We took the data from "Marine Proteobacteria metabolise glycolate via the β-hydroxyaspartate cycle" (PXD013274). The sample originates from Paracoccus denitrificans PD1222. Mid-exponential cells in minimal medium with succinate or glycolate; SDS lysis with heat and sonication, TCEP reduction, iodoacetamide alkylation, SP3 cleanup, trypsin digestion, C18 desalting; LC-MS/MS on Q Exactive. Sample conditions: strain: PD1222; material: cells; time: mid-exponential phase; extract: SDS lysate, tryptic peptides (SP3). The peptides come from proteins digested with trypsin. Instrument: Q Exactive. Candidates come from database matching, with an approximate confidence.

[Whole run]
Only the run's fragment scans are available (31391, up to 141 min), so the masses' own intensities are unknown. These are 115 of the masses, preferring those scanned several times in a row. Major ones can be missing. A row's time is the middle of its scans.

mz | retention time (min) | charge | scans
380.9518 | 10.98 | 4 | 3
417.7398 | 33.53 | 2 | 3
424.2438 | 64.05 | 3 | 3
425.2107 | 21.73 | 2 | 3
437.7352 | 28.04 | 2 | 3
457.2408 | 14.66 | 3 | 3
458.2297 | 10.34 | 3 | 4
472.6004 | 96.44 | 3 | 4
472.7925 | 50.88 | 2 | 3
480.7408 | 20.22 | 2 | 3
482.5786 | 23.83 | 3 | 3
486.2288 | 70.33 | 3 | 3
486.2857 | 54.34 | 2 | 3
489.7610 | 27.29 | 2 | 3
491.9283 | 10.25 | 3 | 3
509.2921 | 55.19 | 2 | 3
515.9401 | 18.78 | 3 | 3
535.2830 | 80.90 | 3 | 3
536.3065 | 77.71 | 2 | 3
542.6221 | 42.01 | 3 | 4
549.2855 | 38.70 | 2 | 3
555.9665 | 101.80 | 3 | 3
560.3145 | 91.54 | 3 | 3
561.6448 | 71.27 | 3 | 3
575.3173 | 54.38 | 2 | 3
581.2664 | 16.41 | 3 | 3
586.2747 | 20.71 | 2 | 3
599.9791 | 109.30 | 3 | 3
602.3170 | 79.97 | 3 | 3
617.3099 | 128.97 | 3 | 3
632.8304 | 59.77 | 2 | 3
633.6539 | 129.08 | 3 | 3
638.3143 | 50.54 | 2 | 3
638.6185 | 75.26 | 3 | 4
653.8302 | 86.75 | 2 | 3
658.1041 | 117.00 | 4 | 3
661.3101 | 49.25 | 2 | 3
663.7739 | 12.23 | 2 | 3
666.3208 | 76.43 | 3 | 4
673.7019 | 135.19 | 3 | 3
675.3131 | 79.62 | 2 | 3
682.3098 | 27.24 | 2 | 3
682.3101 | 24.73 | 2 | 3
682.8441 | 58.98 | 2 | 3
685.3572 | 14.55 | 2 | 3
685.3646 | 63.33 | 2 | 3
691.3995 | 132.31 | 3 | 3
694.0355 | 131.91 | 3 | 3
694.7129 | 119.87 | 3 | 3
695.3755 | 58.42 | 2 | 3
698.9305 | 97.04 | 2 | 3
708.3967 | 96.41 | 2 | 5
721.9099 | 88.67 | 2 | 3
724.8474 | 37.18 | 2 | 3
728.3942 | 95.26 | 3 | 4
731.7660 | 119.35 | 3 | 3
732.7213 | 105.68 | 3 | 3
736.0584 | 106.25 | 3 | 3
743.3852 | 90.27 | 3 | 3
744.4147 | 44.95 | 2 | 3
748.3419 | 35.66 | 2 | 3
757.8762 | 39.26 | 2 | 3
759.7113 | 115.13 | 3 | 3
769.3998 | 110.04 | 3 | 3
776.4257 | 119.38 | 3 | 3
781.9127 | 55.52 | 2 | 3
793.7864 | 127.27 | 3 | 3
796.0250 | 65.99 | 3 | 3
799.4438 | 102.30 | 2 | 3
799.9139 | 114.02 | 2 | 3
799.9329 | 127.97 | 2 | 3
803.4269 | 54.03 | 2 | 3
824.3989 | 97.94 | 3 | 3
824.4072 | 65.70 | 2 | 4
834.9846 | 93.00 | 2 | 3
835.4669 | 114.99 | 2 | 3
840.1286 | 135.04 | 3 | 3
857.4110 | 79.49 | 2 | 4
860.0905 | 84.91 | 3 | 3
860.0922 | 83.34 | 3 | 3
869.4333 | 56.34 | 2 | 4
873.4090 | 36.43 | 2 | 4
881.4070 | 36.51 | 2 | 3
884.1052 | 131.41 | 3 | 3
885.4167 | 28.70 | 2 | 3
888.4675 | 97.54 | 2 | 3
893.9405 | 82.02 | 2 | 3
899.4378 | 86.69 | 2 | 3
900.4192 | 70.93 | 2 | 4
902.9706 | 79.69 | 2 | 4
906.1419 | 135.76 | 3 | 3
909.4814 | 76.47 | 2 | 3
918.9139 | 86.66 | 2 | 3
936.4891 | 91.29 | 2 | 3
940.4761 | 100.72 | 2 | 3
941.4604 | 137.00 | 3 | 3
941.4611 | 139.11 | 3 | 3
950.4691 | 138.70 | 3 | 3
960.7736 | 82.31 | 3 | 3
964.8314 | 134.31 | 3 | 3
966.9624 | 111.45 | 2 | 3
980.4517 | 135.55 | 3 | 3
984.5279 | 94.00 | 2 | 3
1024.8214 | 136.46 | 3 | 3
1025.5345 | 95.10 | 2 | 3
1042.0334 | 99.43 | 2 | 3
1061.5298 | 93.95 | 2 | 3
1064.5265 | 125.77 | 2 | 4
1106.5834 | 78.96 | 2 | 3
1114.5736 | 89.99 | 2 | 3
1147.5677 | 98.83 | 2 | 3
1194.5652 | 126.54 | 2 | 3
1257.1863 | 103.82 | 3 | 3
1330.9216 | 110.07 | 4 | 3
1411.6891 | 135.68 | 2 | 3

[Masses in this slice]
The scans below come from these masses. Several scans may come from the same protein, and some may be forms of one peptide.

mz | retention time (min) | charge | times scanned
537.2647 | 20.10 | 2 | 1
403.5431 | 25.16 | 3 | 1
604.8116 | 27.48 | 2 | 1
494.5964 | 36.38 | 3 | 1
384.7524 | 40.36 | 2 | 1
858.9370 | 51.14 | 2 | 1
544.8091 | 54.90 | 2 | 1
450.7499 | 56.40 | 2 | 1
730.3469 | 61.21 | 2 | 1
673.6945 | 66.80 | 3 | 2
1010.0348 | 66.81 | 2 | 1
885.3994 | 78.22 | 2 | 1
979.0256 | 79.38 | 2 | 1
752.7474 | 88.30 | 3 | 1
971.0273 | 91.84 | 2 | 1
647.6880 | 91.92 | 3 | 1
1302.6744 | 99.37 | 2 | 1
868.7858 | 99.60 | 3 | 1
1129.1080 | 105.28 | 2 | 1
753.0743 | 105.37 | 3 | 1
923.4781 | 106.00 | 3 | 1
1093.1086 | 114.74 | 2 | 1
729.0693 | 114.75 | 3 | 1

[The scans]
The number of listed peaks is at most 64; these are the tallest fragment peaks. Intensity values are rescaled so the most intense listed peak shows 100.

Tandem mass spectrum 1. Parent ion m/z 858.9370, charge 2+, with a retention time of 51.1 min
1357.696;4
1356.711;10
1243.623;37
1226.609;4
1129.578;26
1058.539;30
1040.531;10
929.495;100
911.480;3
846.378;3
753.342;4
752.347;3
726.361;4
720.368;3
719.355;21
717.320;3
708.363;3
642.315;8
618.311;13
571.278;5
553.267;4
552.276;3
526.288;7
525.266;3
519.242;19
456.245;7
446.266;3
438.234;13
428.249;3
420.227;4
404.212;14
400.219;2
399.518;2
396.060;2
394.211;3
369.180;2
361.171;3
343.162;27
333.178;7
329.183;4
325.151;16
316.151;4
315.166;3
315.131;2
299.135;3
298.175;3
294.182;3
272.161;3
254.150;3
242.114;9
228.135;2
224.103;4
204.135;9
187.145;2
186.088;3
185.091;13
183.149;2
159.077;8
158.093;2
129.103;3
Fragment matches: 204.135 y(2)+ +GK, 333.178 y(3)+ +E, 404.212 y(4)+ +A, 519.242 y(5)+ +D, 618.311 y(6)+ +V, 719.355 y(7)+ +T, 929.495 y(9)+ +PI, 1058.539 y(10)+ +E, 1129.578 y(11)+ +A, 1243.623 y(12)+ +N, 1356.711 y(13)+ +L, 159.077 b(2)+ +GT, 361.171 b(4)+ +TT, 129.103 y(1)-H2O+, 315.166 y(3)-H2O+, 316.151 y(3)-NH3+, 911.480 y(9)-H2O+, 1040.531 y(10)-H2O+, 720.368 y(14)-H2O++, 242.114 b(3)-H2O+, 343.162 b(4)-H2O+, 456.245 b(5)-H2O+, 571.278 b(6)-NH3+, 642.315 b(7)-NH3+, 158.093 internal NA-CO, 186.088 internal NA, 228.135 internal LN, 315.131 internal NAE, 329.183 internal TLN, 400.219 internal TLNA, 526.288 internal PITVD
Candidate sequences:
- GTTTLNAEPITVDAEGK (0.99)
Source protein: ATP-binding protein (Pden_2566, A1B559)

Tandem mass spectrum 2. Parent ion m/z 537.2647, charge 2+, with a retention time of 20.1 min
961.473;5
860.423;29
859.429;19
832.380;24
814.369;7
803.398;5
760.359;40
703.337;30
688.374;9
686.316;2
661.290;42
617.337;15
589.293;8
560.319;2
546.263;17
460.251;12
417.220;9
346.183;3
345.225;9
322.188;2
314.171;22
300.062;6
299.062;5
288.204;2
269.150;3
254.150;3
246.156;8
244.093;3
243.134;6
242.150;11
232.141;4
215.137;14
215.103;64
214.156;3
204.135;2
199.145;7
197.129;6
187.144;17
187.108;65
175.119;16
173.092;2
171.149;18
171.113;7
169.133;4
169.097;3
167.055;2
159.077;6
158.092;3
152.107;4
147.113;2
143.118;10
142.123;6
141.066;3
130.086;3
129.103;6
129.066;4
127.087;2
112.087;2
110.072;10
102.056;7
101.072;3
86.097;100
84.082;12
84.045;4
Fragment matches: 175.119 y(1)+ +R, 232.141 y(2)+ +G, 346.183 y(3)+ +N, 417.220 y(4)+ +A, 546.263 y(5)+ +E, 661.290 y(6)+ +D, 760.359 y(7)+ +V, 859.429 y(8)+ +V, 215.103 b(2)+ +DV, 314.171 b(3)+ +V, 158.092 y(1)-NH3+, 187.108 a(2)+, 84.045 Imm-E-H2O, 102.056 Imm-E, 112.087 Imm-R-NH3
Candidate sequences:
- DVVVDEANGR (0.99)
Source protein: ATP-binding protein (Pden_2566, A1B559)

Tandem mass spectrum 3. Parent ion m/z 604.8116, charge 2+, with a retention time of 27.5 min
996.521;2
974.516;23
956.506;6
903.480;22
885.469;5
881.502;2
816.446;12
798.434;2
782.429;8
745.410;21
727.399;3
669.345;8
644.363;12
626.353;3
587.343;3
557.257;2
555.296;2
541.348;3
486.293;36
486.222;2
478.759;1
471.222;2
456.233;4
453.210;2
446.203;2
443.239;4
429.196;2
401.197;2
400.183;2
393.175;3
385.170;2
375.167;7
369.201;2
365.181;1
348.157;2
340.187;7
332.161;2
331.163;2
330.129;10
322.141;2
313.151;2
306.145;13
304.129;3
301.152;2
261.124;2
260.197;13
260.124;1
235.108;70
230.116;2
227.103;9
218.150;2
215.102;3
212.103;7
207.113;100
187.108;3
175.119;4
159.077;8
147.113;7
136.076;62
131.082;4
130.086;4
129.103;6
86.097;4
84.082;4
Fragment matches: 147.113 y(1)+ +K, 260.197 y(2)+ +I, 486.293 y(4)+ +PE, 587.343 y(5)+ +T, 644.363 y(6)+ +G, 745.410 y(7)+ +T, 816.446 y(8)+ +A, 903.480 y(9)+ +S, 974.516 y(10)+ +A, 235.108 b(2)+ +AY, 306.145 b(3)+ +A, 393.175 b(4)+ +S, 129.103 y(1)-H2O+, 130.086 y(1)-NH3+, 626.353 y(6)-H2O+, 727.399 y(7)-H2O+, 798.434 y(8)-H2O+, 885.469 y(9)-H2O+, 443.239 y(9)-H2O++, 956.506 y(10)-H2O+, 478.759 y(10)-H2O++, 375.167 b(4)-H2O+, 446.203 b(5)-H2O+, 207.113 a(2)+, 365.181 a(4)+, 131.082 internal AS-CO, 159.077 internal AS, 212.103 internal ASA-H2O, 227.103 internal PE, 230.116 internal ASA, 260.124 internal SAT, 304.129 internal YAS-H2O, 322.141 internal YAS, 331.163 internal ASAT, 340.187 internal PEI, 385.170 internal GTPE, 84.082 Imm-K-NH3, 86.097 Imm-L/I, 136.076 Imm-Y
Candidate sequences:
- AYASATGTPEIK (0.99)
Source protein: ATP-binding protein (Pden_2566, A1B559)

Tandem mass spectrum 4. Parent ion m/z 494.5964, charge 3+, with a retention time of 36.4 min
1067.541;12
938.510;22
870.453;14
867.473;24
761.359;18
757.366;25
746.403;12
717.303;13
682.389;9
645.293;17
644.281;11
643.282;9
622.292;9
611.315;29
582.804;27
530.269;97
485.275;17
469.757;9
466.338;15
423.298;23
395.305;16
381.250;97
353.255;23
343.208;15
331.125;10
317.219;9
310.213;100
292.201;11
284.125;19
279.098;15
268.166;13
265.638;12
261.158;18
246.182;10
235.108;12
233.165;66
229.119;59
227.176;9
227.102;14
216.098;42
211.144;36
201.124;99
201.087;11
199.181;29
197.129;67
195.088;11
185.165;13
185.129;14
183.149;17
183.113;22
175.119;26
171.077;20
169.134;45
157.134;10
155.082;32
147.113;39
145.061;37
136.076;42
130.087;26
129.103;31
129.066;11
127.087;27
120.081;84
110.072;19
Fragment matches: 147.113 y(1)+ +K, 246.182 y(2)+ +V, 317.219 y(3)+ +A, 682.389 y(6)+ +HVE, 867.473 y(8)+ +GQ, 938.510 y(9)+ +A, 469.757 y(9)++, 1067.541 y(10)+ +E, 582.804 y(11)++ +P, 611.315 y(12)++ +G, 261.158 b(2)+ +IF, 129.103 y(1)-H2O+, 130.087 y(1)-NH3+, 233.165 a(2)+, 284.125 internal GPE, 110.072 Imm-H, 120.081 Imm-F
Candidate sequences:
- IFGPEAGQHVEAVK (0.99)
Source protein: Quaternary amine transport ATP-binding protein (Pden_3858, A1B8T0)

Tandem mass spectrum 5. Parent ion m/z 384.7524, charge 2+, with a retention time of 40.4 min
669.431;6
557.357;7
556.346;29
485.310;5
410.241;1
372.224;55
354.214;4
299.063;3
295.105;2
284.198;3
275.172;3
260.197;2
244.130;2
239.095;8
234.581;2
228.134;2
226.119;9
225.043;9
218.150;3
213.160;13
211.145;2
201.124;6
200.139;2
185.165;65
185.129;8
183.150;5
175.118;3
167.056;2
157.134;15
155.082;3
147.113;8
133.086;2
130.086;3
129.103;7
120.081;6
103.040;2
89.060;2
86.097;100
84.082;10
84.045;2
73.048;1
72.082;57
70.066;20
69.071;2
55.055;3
Fragment matches: 147.113 y(1)+ +K, 218.150 y(2)+ +A, 275.172 y(3)+ +G, 372.224 y(4)+ +P, 485.310 y(5)+ +L, 556.346 y(6)+ +A, 669.431 y(7)+ +I, 213.160 b(2)+ +VI, 284.198 b(3)+ +A, 129.103 y(1)-H2O+, 130.086 y(1)-NH3+, 200.139 y(2)-H2O+, 201.124 y(2)-NH3+, 354.214 y(4)-H2O+, 185.165 a(2)+, 155.082 internal PG, 157.134 internal IA-CO, 183.150 internal LP-CO, 185.129 internal IA, 211.145 internal LP, 226.119 internal PGA, 70.066 Imm-P, 72.082 Imm-V, 84.082 Imm-K-NH3, 86.097 Imm-L/I
Candidate sequences:
- VIALPGAK (0.99)
Source protein: ATP-binding protein (Pden_2566, A1B559)

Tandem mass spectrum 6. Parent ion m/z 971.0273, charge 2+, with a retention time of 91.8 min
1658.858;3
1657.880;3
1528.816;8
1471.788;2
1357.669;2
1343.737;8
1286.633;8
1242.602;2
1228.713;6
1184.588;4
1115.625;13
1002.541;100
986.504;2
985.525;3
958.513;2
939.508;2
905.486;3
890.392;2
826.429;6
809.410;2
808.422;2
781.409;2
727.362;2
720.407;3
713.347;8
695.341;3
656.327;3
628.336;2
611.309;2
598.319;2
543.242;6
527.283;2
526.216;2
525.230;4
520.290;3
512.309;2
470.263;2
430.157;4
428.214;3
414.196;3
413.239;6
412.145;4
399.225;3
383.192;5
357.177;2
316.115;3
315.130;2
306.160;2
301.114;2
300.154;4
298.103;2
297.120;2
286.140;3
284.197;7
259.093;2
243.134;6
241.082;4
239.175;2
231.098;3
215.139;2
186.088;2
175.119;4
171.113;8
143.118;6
Fragment matches: 175.119 y(1)+ +R, 306.160 y(2)+ +M, 520.290 y(4)+ +TL, 720.407 y(6)+ +TV, 905.486 y(8)+ +GQ, 1002.541 y(9)+ +P, 1115.625 y(10)+ +I, 1228.713 y(11)+ +L, 1343.737 y(12)+ +D, 1471.788 y(13)+ +Q, 1528.816 y(14)+ +G, 171.113 b(2)+ +AV, 284.197 b(3)+ +I, 413.239 b(4)+ +E, 470.263 b(5)+ +G, 598.319 b(6)+ +Q, 713.347 b(7)+ +D, 826.429 b(8)+ +L, 939.508 b(9)+ +I, 695.341 b(7)-H2O+, 808.422 b(8)-H2O+, 809.410 b(8)-NH3+, 143.118 a(2)+, 186.088 internal GQ, 215.139 internal TL, 243.134 internal IE, 297.120 internal EGQ-H2O, 300.154 internal IEG, 301.114 internal GQD, 315.130 internal EGQ, 357.177 internal QDL, 399.225 internal VIEG, 414.196 internal GQDL, 428.214 internal IEGQ, 430.157 internal EGQD
Candidate sequences:
- AVIEGQDLIPGQTVTLMR (0.99)
Source protein: ATP-binding protein (Pden_2566, A1B559)

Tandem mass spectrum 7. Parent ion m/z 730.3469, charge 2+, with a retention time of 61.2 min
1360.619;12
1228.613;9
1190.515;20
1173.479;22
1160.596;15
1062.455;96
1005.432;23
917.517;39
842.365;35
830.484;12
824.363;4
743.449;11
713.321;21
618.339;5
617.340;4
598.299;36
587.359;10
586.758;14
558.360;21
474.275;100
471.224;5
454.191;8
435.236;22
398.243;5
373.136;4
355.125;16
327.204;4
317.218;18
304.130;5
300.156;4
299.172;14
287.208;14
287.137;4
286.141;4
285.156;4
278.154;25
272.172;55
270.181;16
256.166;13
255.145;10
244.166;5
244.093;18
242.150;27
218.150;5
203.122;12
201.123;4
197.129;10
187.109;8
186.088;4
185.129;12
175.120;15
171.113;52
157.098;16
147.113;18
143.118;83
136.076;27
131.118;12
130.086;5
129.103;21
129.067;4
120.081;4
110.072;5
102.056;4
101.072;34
Fragment matches: 175.120 y(1)+ +R, 272.172 y(2)+ +P, 435.236 y(3)+ +Y, 598.299 y(4)+ +Y, 713.321 y(5)+ +D, 842.365 y(6)+ +E, 1005.432 y(7)+ +Y, 1062.455 y(8)+ +G, 1190.515 y(9)+ +Q, 1360.619 y(11)+ +GL, 157.098 b(2)+ +VG, 270.181 b(3)+ +L, 398.243 b(4)+ +Q, 255.145 y(2)-NH3+, 824.363 y(6)-H2O+, 1173.479 y(9)-NH3+, 586.758 y(9)-H2O++, 129.103 a(2)+, 143.118 internal GL-CO, 171.113 internal GL, 186.088 internal QG, 242.150 internal LQ, 299.172 internal GLQ, 101.072 Imm-Q, 102.056 Imm-E, 136.076 Imm-Y
Candidate sequences:
- VGLQGYEDYYPR (0.99)
Source protein: Quaternary amine transport ATP-binding protein (Pden_3858, A1B8T0)

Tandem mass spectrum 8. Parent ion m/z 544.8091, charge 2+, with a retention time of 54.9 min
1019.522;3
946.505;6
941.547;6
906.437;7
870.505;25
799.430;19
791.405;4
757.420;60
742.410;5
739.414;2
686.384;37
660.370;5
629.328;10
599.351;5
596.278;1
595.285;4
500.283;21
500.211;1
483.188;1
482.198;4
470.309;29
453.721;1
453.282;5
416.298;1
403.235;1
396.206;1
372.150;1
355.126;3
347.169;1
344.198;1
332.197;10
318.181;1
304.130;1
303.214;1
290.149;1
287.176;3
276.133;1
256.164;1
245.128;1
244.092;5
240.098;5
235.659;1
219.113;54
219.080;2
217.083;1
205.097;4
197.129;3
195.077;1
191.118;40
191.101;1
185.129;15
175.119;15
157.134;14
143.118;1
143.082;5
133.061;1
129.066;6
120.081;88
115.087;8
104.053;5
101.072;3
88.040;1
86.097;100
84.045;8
Fragment matches: 175.119 y(1)+ +R, 470.309 y(4)+ +PVV, 599.351 y(5)+ +E, 686.384 y(6)+ +S, 757.420 y(7)+ +A, 870.505 y(8)+ +I, 941.547 y(9)+ +A, 219.113 b(2)+ +FA, 332.197 b(3)+ +I, 403.235 b(4)+ +A, 453.282 y(4)-NH3+, 739.414 y(7)-H2O+, 191.118 a(2)+, 157.134 internal AI-CO, 185.129 internal AI, 197.129 internal PV, 217.083 internal SE, 256.164 internal AIA, 84.045 Imm-E-H2O, 86.097 Imm-L/I, 120.081 Imm-F
Candidate sequences:
- FAIASEPVVR (0.99)
Source protein: ATP-binding protein (Pden_2566, A1B559)
Probably co-isolated: QQDQLLDMDEIRK [z=3] - 303.214 y(2)+, 372.150 b(3)+, 416.298 y(3)+, 500.211 b(4)+, 660.370 y(5)+, 791.405 y(6)+, 906.437 y(7)+, 1019.522 y(8)+

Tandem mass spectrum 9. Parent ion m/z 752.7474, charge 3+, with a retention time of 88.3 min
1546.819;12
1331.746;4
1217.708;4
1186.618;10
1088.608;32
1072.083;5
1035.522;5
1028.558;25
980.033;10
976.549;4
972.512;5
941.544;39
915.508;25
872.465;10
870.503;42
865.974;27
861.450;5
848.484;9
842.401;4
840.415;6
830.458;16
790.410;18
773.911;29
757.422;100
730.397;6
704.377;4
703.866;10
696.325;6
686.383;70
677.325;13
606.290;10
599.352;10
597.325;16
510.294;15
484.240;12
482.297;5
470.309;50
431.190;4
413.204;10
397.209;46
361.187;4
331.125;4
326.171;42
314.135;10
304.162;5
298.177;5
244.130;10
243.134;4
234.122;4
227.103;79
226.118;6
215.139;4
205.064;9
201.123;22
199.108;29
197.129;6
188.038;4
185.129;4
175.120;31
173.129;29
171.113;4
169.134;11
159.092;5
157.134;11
Against scan 8, the neutral mass is about 1167.62 Da heavier. The peaks in common include scan 8's y(1)+, y(4)+, y(5)+, y(6)+, y(7)+, y(8)+ and y(9)+.
Fragment matches: 175.120 y(1)+ +R, 470.309 y(4)+ +PVV, 599.352 y(5)+ +E, 686.383 y(6)+ +S, 757.422 y(7)+ +A, 870.503 y(8)+ +I, 941.544 y(9)+ +A, 1088.608 y(10)+ +F, 1331.746 y(12)+ +DK, 730.397 y(14)++ +GA, 1546.819 y(15)+ +S, 773.911 y(15)++, 830.458 y(16)++ +I, 865.974 y(17)++ +A, 915.508 y(18)++ +V, 980.033 y(19)++ +E, 1028.558 y(20)++ +P, 1072.083 y(21)++ +S, 201.123 b(2)+ +IS, 298.177 b(3)+ +P, 597.325 b(6)+ +EVA, 173.129 a(2)+, 157.134 internal AI-CO, 169.134 internal PV-CO, 171.113 internal VA, 185.129 internal AI, 197.129 internal PV, 199.108 internal PE-CO, 227.103 internal PE, 244.130 internal DK, 314.135 internal SPE, 326.171 internal PEV, 331.125 internal SGAD, 397.209 internal PEVA, 413.204 internal SPEV, 510.294 internal PEVAI
Candidate sequences:
- ISPEVAISGADKFAIASEPVVR (0.99)
Source protein: ATP-binding protein (Pden_2566, A1B559)

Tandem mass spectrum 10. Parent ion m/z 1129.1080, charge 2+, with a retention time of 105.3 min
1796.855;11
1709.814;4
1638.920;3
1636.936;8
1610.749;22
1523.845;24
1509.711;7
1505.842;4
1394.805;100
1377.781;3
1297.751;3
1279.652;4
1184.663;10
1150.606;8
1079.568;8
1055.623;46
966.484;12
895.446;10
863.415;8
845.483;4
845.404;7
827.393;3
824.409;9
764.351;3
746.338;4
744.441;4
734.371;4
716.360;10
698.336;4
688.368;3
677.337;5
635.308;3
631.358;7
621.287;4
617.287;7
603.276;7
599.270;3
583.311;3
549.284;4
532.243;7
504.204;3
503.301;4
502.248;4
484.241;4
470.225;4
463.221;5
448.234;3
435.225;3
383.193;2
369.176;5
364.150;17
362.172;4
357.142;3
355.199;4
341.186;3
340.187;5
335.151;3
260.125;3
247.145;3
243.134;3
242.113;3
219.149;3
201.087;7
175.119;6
Fragment matches: 175.119 y(1)+ +R, 503.301 y(4)+ +SQI, 631.358 y(5)+ +Q, 744.441 y(6)+ +I, 845.483 y(7)+ +T, 1055.623 y(9)+ +PI, 1184.663 y(10)+ +E, 1297.751 y(11)+ +L, 1394.805 y(12)+ +P, 1523.845 y(13)+ +E, 1636.936 y(14)+ +L, 1079.568 y(19)++, 247.145 b(2)+ +VF, 362.172 b(3)+ +D, 463.221 b(4)+ +T, 621.287 b(6)+ +GT, 734.371 b(7)+ +L, 863.415 b(8)+ +E, 1377.781 y(12)-NH3+, 1505.842 y(13)-H2O+, 603.276 b(6)-H2O+, 716.360 b(7)-H2O+, 845.404 b(8)-H2O+, 219.149 a(2)+, 435.225 a(4)+, 242.113 internal TGT-H2O, 243.134 internal LE, 260.125 internal TGT, 340.187 internal LEP
Candidate sequences:
- VFDTGTLEPLEPITIQSQIR (0.99)
Source protein: ATP-binding protein (Pden_2566, A1B559)
Probably co-isolated: AEYVSVTDDEALAAFQTLC(cam)R [z=2] - 201.087 b(2)+, 335.151 y(2)+, 364.150 b(3)+, 448.234 y(3)+, 549.284 y(4)+, 677.337 y(5)+, 824.409 y(6)+, 895.446 y(7)+, 966.484 y(8)+, 1150.606 y(10)+, 1279.652 y(11)+, 1509.711 y(13)+, 1610.749 y(14)+, 1709.814 y(15)+, 1796.855 y(16)+

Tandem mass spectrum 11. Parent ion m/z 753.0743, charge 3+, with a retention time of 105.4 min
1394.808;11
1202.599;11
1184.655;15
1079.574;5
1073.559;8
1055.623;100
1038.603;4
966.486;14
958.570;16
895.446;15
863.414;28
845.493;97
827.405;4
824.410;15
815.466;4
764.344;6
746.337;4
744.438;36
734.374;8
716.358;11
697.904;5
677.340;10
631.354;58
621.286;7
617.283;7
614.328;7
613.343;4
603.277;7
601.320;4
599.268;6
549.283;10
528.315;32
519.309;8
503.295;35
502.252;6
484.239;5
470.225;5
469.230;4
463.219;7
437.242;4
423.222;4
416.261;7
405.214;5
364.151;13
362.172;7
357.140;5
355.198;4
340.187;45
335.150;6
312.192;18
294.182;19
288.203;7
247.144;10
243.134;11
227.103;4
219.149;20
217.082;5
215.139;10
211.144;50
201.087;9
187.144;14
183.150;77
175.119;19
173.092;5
The same neutral mass as scan 10, in a different charge state and at about the same time. Shared peaks include that scan's y(4)+, y(5)+, y(6)+, y(7)+, y(9)+, y(10)+, y(12)+ and y(19)++.
Fragment matches: 175.119 y(1)+ +R, 288.203 y(2)+ +I, 416.261 y(3)+ +Q, 503.295 y(4)+ +S, 631.354 y(5)+ +Q, 744.438 y(6)+ +I, 845.493 y(7)+ +T, 958.570 y(8)+ +I, 1055.623 y(9)+ +P, 528.315 y(9)++, 1184.655 y(10)+ +E, 1394.808 y(12)+ +PL, 697.904 y(12)++, 1079.574 y(19)++, 247.144 b(2)+ +VF, 362.172 b(3)+ +D, 463.219 b(4)+ +T, 621.286 b(6)+ +GT, 734.374 b(7)+ +L, 863.414 b(8)+ +E, 1073.559 b(10)+ +PL, 1202.599 b(11)+ +E, 613.343 y(5)-H2O+, 614.328 y(5)-NH3+, 1038.603 y(9)-NH3+, 519.309 y(9)-H2O++, 603.277 b(6)-H2O+, 716.358 b(7)-H2O+, 219.149 a(2)+, 183.150 internal PL-CO, 187.144 internal TL-CO, 211.144 internal PL, 215.139 internal TL, 217.082 internal DT, 227.103 internal EP, 243.134 internal LE, 294.182 internal PIT-H2O, 312.192 internal PIT, 340.187 internal LEP, 364.151 internal FDT, 437.242 internal PLEP, 469.230 internal EPLE
Candidate sequences:
- VFDTGTLEPLEPITIQSQIR (0.99)
Source protein: ATP-binding protein (Pden_2566, A1B559)

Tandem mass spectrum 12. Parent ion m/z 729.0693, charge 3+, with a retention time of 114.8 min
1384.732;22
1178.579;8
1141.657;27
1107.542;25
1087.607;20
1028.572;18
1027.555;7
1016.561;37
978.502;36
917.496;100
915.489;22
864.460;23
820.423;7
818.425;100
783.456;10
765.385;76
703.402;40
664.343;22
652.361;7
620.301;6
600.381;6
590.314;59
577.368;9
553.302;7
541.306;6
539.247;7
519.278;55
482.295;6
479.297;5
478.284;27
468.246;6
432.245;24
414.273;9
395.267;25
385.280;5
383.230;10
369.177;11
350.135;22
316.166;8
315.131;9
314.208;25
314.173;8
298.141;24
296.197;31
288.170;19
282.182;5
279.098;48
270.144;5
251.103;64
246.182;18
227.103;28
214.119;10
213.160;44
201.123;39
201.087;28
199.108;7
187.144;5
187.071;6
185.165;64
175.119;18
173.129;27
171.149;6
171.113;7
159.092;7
Fragment matches: 246.182 y(2)+ +VK, 432.245 y(4)+ +GE, 519.278 y(5)+ +S, 590.314 y(6)+ +A, 703.402 y(7)+ +L, 818.425 y(8)+ +D, 917.496 y(9)+ +V, 1016.561 y(10)+ +V, 1087.607 y(11)+ +A, 1384.732 y(14)+ +PEA, 213.160 b(2)+ +LV, 314.208 b(3)+ +T, 296.197 b(3)-H2O+, 395.267 b(4)-H2O+, 482.295 b(5)-H2O+, 783.456 b(8)-H2O+, 185.165 a(2)+, 171.113 internal AV, 173.129 internal VT-CO, 187.071 internal GE, 199.108 internal TP, 201.087 internal EA, 201.123 internal VT, 227.103 internal PE, 298.141 internal PEA, 314.173 internal VVD, 369.177 internal PEAA, 468.246 internal PEAAV
Candidate sequences:
- LVTVSISTPEAAVVDLASGEVK (0.99)
Source protein: ATP-binding protein (Pden_2566, A1B559)

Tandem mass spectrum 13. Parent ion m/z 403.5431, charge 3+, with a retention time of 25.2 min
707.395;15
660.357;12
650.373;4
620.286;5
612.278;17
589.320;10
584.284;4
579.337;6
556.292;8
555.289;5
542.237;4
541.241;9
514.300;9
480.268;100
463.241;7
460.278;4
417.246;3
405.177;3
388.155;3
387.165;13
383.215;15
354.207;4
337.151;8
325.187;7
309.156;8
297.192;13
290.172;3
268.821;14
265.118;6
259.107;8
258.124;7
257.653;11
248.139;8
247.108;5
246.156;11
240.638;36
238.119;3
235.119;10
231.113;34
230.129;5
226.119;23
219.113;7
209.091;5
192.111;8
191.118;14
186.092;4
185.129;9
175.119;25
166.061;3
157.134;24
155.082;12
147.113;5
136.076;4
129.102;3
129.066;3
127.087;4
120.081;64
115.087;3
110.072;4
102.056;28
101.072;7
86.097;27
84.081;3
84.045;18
Fragment matches: 175.119 y(1)+ +R, 246.156 y(2)+ +A, 383.215 y(3)+ +H, 192.111 y(3)++, 480.268 y(4)+ +P, 240.638 y(4)++, 579.337 y(5)+ +V, 290.172 y(5)++, 650.373 y(6)+ +A, 707.395 y(7)+ +G, 268.821 y(8)+++ +P, 405.177 b(3)+ +QFE, 463.241 y(4)-NH3+, 258.124 b(2)-H2O+, 259.107 b(2)-NH3+, 387.165 b(3)-H2O+, 541.241 b(5)-H2O+, 612.278 b(6)-H2O+, 101.072 a(1)+, 248.139 a(2)+, 127.087 internal PG-CO, 129.066 internal GA, 155.082 internal PG, 226.119 internal PGA, 235.119 internal PH, 325.187 internal PGAV, 84.045 Imm-E-H2O, 102.056 Imm-E, 110.072 Imm-H, 120.081 Imm-F
Candidate sequences:
- QFEPGAVPHAR (0.99)
Source protein: ATP-binding protein (Pden_2566, A1B559)

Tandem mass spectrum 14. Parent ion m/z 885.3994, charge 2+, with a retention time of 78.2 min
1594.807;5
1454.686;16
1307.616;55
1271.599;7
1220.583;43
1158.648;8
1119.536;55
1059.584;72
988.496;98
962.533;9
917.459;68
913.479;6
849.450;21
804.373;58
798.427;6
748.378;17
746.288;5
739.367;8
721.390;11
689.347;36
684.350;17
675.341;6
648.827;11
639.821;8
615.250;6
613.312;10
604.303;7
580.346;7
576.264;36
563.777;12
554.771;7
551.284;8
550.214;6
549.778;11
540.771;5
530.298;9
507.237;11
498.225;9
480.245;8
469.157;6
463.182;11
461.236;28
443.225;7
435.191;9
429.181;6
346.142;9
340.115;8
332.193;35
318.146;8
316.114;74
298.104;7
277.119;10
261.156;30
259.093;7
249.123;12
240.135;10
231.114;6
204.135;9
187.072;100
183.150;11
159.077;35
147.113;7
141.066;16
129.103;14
Fragment matches: 147.113 y(1)+ +K, 204.135 y(2)+ +G, 261.156 y(3)+ +G, 332.193 y(4)+ +A, 461.236 y(5)+ +E, 576.264 y(6)+ +D, 689.347 y(7)+ +I, 804.373 y(8)+ +D, 917.459 y(9)+ +L, 988.496 y(10)+ +A, 1119.536 y(11)+ +M, 1220.583 y(12)+ +T, 1307.616 y(13)+ +S, 1454.686 y(14)+ +F, 187.072 b(2)+ +GE, 316.114 b(3)+ +E, 463.182 b(4)+ +F, 550.214 b(5)+ +S, 129.103 y(1)-H2O+, 443.225 y(5)-H2O+, 298.104 b(3)-H2O+, 159.077 a(2)+, 435.191 a(4)+, 249.123 internal EF-CO, 259.093 internal EE, 277.119 internal EF
Candidate sequences:
- GEEFSTMALDIDEAGGK (0.99)
Source protein: ATP-binding protein (Pden_2566, A1B559)

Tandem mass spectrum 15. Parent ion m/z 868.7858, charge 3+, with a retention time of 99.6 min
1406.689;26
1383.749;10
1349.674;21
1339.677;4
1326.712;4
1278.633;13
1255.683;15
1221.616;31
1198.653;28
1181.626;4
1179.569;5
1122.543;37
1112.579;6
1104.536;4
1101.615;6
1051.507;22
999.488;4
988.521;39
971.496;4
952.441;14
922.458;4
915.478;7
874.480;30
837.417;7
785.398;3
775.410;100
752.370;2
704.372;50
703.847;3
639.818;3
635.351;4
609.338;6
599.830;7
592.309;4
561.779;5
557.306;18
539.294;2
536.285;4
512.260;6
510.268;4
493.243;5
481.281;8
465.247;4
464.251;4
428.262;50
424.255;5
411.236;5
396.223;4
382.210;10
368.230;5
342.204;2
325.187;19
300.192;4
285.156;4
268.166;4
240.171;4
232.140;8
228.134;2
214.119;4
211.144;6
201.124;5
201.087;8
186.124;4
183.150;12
Fragment matches: 232.140 y(2)+ +GR, 428.262 y(4)+ +PV, 557.306 y(5)+ +E, 704.372 y(6)+ +F, 775.410 y(7)+ +A, 874.480 y(8)+ +V, 988.521 y(9)+ +N, 1101.615 y(10)+ +L, 1198.653 y(11)+ +P, 599.830 y(11)++, 1255.683 y(12)+ +G, 1326.712 y(13)+ +A, 1383.749 y(14)+ +G, 201.087 b(2)+ +AE, 837.417 b(8)+, 952.441 b(9)+ +D, 1051.507 b(10)+ +V, 1122.543 b(11)+ +A, 561.779 b(11)++, 1221.616 b(12)+ +V, 1278.633 b(13)+ +G, 639.818 b(13)++, 1349.674 b(14)+ +A, 1406.689 b(15)+ +G, 703.847 b(15)++, 752.370 b(16)++ +P, 915.478 b(19)++ +LNV, 411.236 y(4)-NH3+, 539.294 y(5)-H2O+, 971.496 y(9)-NH3+, 1181.626 y(11)-NH3+, 1104.536 b(11)-H2O+, 183.150 internal PL-CO, 186.124 internal NV-CO, 211.144 internal PL, 214.119 internal NV, 228.134 internal LN, 268.166 internal GPL, 285.156 internal NVA, 325.187 internal PLN, 342.204 internal EVL, 382.210 internal GPLN, 424.255 internal PLNV, 465.247 internal VLHD
Candidate sequences:
- AETGEVLHDVAVGAGPLNVAFEPVGR (0.99)
Source protein: ATP-binding protein (Pden_2566, A1B559)

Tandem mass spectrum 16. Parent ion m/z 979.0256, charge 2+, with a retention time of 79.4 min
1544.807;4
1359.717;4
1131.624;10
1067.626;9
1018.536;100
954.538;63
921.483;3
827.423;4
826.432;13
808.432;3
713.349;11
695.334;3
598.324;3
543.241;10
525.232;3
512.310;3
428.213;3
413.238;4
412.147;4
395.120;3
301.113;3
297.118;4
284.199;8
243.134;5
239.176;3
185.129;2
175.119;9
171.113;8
Relative to scan 6, this peptide measures about 16.00 Da heavier. Shared peaks include scan 6's b(2)+, b(3)+, b(4)+, b(6)+, b(7)+, b(8)+ and y(1)+. Shifted by that mass: scan 6's y(8)+ to 921.483, y(9)+ to 1018.536, y(10)+ to 1131.624, y(12)+ to 1359.717, y(14)+ to 1544.807.
Fragment matches: 175.119 y(1)+ +R, 921.483 y(8)+, 1018.536 y(9)+ +P, 1131.624 y(10)+ +I, 1359.717 y(12)+ +DL, 1544.807 y(14)+ +GQ, 171.113 b(2)+ +AV, 284.199 b(3)+ +I, 413.238 b(4)+ +E, 598.324 b(6)+ +GQ, 713.349 b(7)+ +D, 826.432 b(8)+ +L, 954.538 y(9)-CH4SO+, 1067.626 y(10)-CH4SO+, 695.334 b(7)-H2O+, 808.432 b(8)-H2O+, 243.134 internal IE, 301.113 internal GQD, 428.213 internal IEGQ
Candidate sequences:
- AVIEGQDLIPGQTVTLM(ox)R (0.99)
Source protein: ATP-binding protein (Pden_2566, A1B559)

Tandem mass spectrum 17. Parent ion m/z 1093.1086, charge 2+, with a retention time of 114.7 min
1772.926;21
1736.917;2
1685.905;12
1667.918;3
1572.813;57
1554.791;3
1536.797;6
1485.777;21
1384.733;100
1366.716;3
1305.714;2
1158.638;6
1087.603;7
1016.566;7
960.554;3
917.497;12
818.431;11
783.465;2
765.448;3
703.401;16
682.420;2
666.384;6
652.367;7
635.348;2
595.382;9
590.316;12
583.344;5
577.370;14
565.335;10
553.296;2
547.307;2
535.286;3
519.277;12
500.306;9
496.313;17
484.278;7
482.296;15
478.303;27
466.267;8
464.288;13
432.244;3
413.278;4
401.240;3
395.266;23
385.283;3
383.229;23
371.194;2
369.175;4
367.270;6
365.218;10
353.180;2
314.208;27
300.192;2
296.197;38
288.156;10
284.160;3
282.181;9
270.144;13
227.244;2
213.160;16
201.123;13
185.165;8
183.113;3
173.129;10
The same neutral mass as scan 12, at another charge and at about the same time. The peaks in common include that scan's y(5)+, y(6)+, y(7)+, y(8)+, y(9)+, y(10)+, y(11)+ and y(14)+.
Fragment matches: 432.244 y(4)+, 519.277 y(5)+ +S, 590.316 y(6)+ +A, 703.401 y(7)+ +L, 818.431 y(8)+ +D, 917.497 y(9)+ +V, 1016.566 y(10)+ +V, 1087.603 y(11)+ +A, 1158.638 y(12)+ +A, 1384.733 y(14)+ +PE, 1485.777 y(15)+ +T, 1572.813 y(16)+ +S, 1685.905 y(17)+ +I, 1772.926 y(18)+ +S, 213.160 b(2)+ +LV, 314.208 b(3)+ +T, 413.278 b(4)+ +V, 500.306 b(5)+ +S, 635.348 y(13)-H2O++, 1366.716 y(14)-H2O+, 1554.791 y(16)-H2O+, 296.197 b(3)-H2O+, 395.266 b(4)-H2O+, 482.296 b(5)-H2O+, 595.382 b(6)-H2O+, 682.420 b(7)-H2O+, 783.465 b(8)-H2O+, 185.165 a(2)+, 385.283 a(4)+, 173.129 internal VT-CO, 183.113 internal VT-H2O, 201.123 internal VT, 270.144 internal TVS-H2O, 282.181 internal VTV-H2O, 288.156 internal TVS, 300.192 internal VTV, 371.194 internal EAAV, 401.240 internal TVSI
Candidate sequences:
- LVTVSISTPEAAVVDLASGEVK (0.90)
Source protein: ATP-binding protein (Pden_2566, A1B559)

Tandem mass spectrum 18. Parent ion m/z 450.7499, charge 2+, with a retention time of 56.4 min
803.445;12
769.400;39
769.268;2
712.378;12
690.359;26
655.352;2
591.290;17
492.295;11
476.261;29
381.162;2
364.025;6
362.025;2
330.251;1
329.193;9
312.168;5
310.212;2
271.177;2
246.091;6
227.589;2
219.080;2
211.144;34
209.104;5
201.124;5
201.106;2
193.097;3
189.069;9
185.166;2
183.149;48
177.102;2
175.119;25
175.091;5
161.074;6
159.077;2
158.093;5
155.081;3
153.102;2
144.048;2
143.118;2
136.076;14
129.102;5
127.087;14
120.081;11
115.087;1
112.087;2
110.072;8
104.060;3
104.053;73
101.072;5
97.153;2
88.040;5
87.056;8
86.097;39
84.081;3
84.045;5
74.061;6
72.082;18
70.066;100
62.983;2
Fragment matches: 175.119 y(1)+ +R, 329.193 y(3)+ +PG, 476.261 y(4)+ +F, 591.290 y(5)+ +D, 690.359 y(6)+ +V, 803.445 y(7)+ +L, 211.144 b(2)+ +PL, 310.212 b(3)+ +V, 158.093 y(1)-NH3+, 312.168 y(3)-NH3+, 183.149 a(2)+, 127.087 internal PG-CO, 155.081 internal PG, 70.066 Imm-P, 72.082 Imm-V, 86.097 Imm-L/I, 88.040 Imm-D, 112.087 Imm-R-NH3, 120.081 Imm-F
Candidate sequences:
- PLVDFPGR (0.99)
Source protein: ATP-binding protein (Pden_2566, A1B559)

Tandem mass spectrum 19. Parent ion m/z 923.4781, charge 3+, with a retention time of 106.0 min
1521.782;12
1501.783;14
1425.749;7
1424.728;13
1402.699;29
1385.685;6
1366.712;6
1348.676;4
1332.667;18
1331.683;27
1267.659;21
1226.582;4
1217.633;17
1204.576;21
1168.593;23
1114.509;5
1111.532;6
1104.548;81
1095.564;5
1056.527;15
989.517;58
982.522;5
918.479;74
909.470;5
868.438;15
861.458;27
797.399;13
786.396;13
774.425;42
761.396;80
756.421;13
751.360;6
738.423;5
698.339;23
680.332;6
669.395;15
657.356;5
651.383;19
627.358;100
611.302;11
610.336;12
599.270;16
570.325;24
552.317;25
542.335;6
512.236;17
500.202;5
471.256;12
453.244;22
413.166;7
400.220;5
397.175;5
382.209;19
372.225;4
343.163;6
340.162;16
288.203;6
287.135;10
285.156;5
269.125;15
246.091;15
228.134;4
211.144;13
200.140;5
Fragment matches: 288.203 y(2)+ +LR, 627.358 y(5)+ +PNQ, 774.425 y(6)+ +F, 861.458 y(7)+ +S, 918.479 y(8)+ +G, 989.517 y(9)+ +A, 1104.548 y(10)+ +D, 1217.633 y(11)+ +L, 1331.683 y(12)+ +N, 1402.699 y(13)+ +A, 1501.783 y(14)+ +V, 287.135 b(4)+, 400.220 b(5)+ +I, 471.256 b(6)+ +A, 570.325 b(7)+ +V, 669.395 b(8)+ +V, 756.421 b(9)+ +S, 982.522 b(11)+ +PE, 1168.593 b(13)+ +GE, 1267.659 b(14)+ +V, 1366.712 b(15)+ +V, 610.336 y(5)-NH3+, 1385.685 y(13)-NH3+, 269.125 b(4)-H2O+, 382.209 b(5)-H2O+, 453.244 b(6)-H2O+, 552.317 b(7)-H2O+, 651.383 b(8)-H2O+, 738.423 b(9)-H2O+, 372.225 a(5)+, 200.140 internal NL-CO, 228.134 internal NL, 285.156 internal VAN, 340.162 internal PNQ, 343.163 internal NLD, 413.166 internal PEGE, 512.236 internal PEGEV, 611.302 internal PEGEVV
Candidate sequences:
- GAGTIAVVSPEGEVVANLDAGSFPNQLR (0.99)
Source protein: ATP-binding protein (Pden_2566, A1B559)

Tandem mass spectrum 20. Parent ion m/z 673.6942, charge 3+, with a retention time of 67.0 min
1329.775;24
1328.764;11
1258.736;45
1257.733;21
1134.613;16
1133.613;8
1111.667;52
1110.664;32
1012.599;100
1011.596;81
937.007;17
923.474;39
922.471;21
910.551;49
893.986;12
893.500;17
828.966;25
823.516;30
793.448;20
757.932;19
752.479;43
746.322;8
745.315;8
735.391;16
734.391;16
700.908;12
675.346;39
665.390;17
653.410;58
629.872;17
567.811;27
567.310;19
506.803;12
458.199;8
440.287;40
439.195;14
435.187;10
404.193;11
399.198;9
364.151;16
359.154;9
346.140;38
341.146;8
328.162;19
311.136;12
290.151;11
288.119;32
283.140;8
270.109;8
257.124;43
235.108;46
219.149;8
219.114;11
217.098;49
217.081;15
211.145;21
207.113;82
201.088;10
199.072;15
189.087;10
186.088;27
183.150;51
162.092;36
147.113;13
Fragment matches: 147.113 y(1)+ +K, 440.287 y(4)+ +PPV, 653.410 y(6)+ +GR, 752.479 y(7)+ +V, 823.516 y(8)+ +A, 910.551 y(9)+ +S, 1011.596 y(10)+ +T, 1110.664 y(11)+ +V, 1257.733 y(12)+ +F, 1328.764 y(13)+ +A, 235.108 b(2)+ +FS, 364.151 b(3)+ +E, 435.187 b(4)+ +A, 217.098 b(2)-H2O+, 346.140 b(3)-H2O+, 745.315 b(8)-NH3+, 207.113 a(2)+, 257.124 internal AAN, 270.109 internal SEA-H2O, 288.119 internal SEA, 290.151 internal AAF, 328.162 internal AANA, 359.154 internal SEAA, 404.193 internal NAAF, 1012.599 y(10)+ isotope
Candidate sequences:
- FSEAANAAFVTSAVGRPPVK (0.99)
Source protein: ATP-binding protein (Pden_2566, A1B559)

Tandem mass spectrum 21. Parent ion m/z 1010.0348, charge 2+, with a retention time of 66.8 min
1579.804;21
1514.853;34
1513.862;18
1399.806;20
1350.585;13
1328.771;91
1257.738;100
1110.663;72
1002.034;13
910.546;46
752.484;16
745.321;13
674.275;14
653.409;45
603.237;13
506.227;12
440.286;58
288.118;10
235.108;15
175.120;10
The same neutral mass as scan 20, in a different charge state and at about the same time. Recurring here: that scan's b(2)+, y(4)+, y(6)+, y(7)+, y(9)+, y(11)+, y(12)+ and y(13)+.
Fragment matches: 440.286 y(4)+, 653.409 y(6)+ +GR, 752.484 y(7)+ +V, 910.546 y(9)+ +SA, 1110.663 y(11)+ +VT, 1257.738 y(12)+ +F, 1328.771 y(13)+ +A, 1399.806 y(14)+ +A, 1513.862 y(15)+ +N, 235.108 b(2)+ +FS, 506.227 b(5)+ +EAA, 1579.804 b(16)+, 603.237 b(6)-NH3+, 674.275 b(7)-NH3+, 745.321 b(8)-NH3+, 288.118 internal SEA
Candidate sequences:
- FSEAANAAFVTSAVGRPPVK (0.99)
Source protein: ATP-binding protein (Pden_2566, A1B559)

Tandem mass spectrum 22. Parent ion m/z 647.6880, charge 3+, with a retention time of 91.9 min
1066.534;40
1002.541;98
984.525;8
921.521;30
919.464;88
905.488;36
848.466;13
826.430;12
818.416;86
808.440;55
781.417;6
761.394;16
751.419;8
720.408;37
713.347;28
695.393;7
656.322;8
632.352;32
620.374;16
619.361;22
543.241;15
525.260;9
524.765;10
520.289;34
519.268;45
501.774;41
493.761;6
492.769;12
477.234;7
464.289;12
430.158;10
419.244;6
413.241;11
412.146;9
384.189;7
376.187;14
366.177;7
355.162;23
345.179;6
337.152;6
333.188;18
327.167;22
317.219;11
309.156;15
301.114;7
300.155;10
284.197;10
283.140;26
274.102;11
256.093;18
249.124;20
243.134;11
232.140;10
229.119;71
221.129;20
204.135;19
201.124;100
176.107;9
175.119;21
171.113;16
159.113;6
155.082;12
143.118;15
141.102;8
Same neutral mass as scan 6, in a different charge state and at about the same time. The peaks in common include scan 6's b(4)+, b(7)+, b(8)+, y(1)+, y(4)+, y(6)+, y(8)+ and y(9)+.
Fragment matches: 175.119 y(1)+ +R, 419.244 y(3)+ +LM, 520.289 y(4)+ +T, 619.361 y(5)+ +V, 720.408 y(6)+ +T, 848.466 y(7)+ +Q, 905.488 y(8)+ +G, 1002.541 y(9)+ +P, 501.774 y(9)++, 171.113 b(2)+ +AV, 284.197 b(3)+ +I, 413.241 b(4)+ +E, 713.347 b(7)+ +GQD, 826.430 b(8)+ +L, 984.525 y(9)-H2O+, 492.769 y(9)-H2O++, 143.118 a(2)+, 283.140 internal PGQ, 300.155 internal IEG, 301.114 internal GQD, 384.189 internal PGQT, 430.158 internal EGQD
Candidate sequences:
- AVIEGQDLIPGQTVTLMR (0.99)
Source protein: ATP-binding protein (Pden_2566, A1B559)
Probably co-isolated: EGSVLGMGVFIGK [z=2] - 204.135 y(2)+, 274.102 b(3)+, 317.219 y(3)+, 464.289 y(4)+, 620.374 y(6)+, 751.419 y(7)+, 808.440 y(8)+, 921.521 y(9)+

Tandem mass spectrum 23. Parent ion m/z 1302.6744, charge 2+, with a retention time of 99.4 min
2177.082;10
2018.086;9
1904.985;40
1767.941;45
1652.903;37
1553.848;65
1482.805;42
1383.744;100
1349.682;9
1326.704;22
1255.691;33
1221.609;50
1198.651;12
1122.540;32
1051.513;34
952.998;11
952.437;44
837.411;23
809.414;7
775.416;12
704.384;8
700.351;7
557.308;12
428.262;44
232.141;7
Same neutral mass as scan 15, at another charge and at about the same time. The peaks in common include scan 15's y(4)+, y(5)+, y(6)+, y(7)+, y(11)+, y(12)+, y(13)+ and y(14)+.
Fragment matches: 232.141 y(2)+ +GR, 428.262 y(4)+ +PV, 557.308 y(5)+ +E, 704.384 y(6)+ +F, 775.416 y(7)+ +A, 1198.651 y(11)+, 1255.691 y(12)+ +G, 1326.704 y(13)+ +A, 1383.744 y(14)+ +G, 1482.805 y(15)+ +V, 1553.848 y(16)+ +A, 1652.903 y(17)+ +V, 1767.941 y(18)+ +D, 1904.985 y(19)+ +H, 952.998 y(19)++, 2018.086 y(20)+ +L, 700.351 b(7)+, 837.411 b(8)+ +H, 952.437 b(9)+ +D, 1051.513 b(10)+ +V, 1122.540 b(11)+ +A, 1221.609 b(12)+ +V, 1349.682 b(14)+ +GA, 2177.082 b(22)+, 809.414 a(8)+
Candidate sequences:
- AETGEVLHDVAVGAGPLNVAFEPVGR (0.99)
Source protein: ATP-binding protein (Pden_2566, A1B559)

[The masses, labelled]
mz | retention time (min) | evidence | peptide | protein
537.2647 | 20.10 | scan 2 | DVVVDEANGR | ATP-binding protein (A1B559)
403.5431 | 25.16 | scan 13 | QFEPGAVPHAR | ATP-binding protein (A1B559)
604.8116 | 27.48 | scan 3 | AYASATGTPEIK | ATP-binding protein (A1B559)
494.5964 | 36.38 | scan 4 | IFGPEAGQHVEAVK | Quaternary amine transport ATP-binding protein (A1B8T0)
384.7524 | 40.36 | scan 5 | VIALPGAK | ATP-binding protein (A1B559)
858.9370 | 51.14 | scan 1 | GTTTLNAEPITVDAEGK | ATP-binding protein (A1B559)
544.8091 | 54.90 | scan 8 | FAIASEPVVR | ATP-binding protein (A1B559)
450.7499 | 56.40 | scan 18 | PLVDFPGR | ATP-binding protein (A1B559)
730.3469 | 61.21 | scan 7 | VGLQGYEDYYPR | Quaternary amine transport ATP-binding protein (A1B8T0)
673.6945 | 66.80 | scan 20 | FSEAANAAFVTSAVGRPPVK | ATP-binding protein (A1B559)
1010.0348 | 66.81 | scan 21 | FSEAANAAFVTSAVGRPPVK | ATP-binding protein (A1B559)
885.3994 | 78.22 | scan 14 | GEEFSTMALDIDEAGGK | ATP-binding protein (A1B559)
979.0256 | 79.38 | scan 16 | AVIEGQDLIPGQTVTLM(ox)R | ATP-binding protein (A1B559)
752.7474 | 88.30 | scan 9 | ISPEVAISGADKFAIASEPVVR | ATP-binding protein (A1B559)
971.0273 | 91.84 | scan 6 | AVIEGQDLIPGQTVTLMR | ATP-binding protein (A1B559)
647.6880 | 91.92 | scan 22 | AVIEGQDLIPGQTVTLMR | ATP-binding protein (A1B559)
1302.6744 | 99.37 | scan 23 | AETGEVLHDVAVGAGPLNVAFEPVGR | ATP-binding protein (A1B559)
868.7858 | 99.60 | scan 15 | AETGEVLHDVAVGAGPLNVAFEPVGR | ATP-binding protein (A1B559)
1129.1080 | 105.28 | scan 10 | VFDTGTLEPLEPITIQSQIR | ATP-binding protein (A1B559)
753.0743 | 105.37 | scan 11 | VFDTGTLEPLEPITIQSQIR | ATP-binding protein (A1B559)
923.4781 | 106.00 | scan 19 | GAGTIAVVSPEGEVVANLDAGSFPNQLR | ATP-binding protein (A1B559)
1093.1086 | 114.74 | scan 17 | LVTVSISTPEAAVVDLASGEVK | ATP-binding protein (A1B559)
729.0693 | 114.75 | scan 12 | LVTVSISTPEAAVVDLASGEVK | ATP-binding protein (A1B559)

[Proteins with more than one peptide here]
- Scans 1, 2, 3, 5, 6, 8, 9, 10, 11, 12, 13, 14, 15, 16, 17, 18, 19, 20, 21, 22 and 23: 15 peptides of ATP-binding protein (Pden_2566, A1B559). These scans cover residues 36-43, 60-94, 129-150, 157-176, 248-347, 376-401 and 409-436 of its 468 residues.
- Scans 4 and 7: 2 peptides of Quaternary amine transport ATP-binding protein (Pden_3858, A1B8T0). These scans cover residues 17-30 and 154-165 of its 348 residues.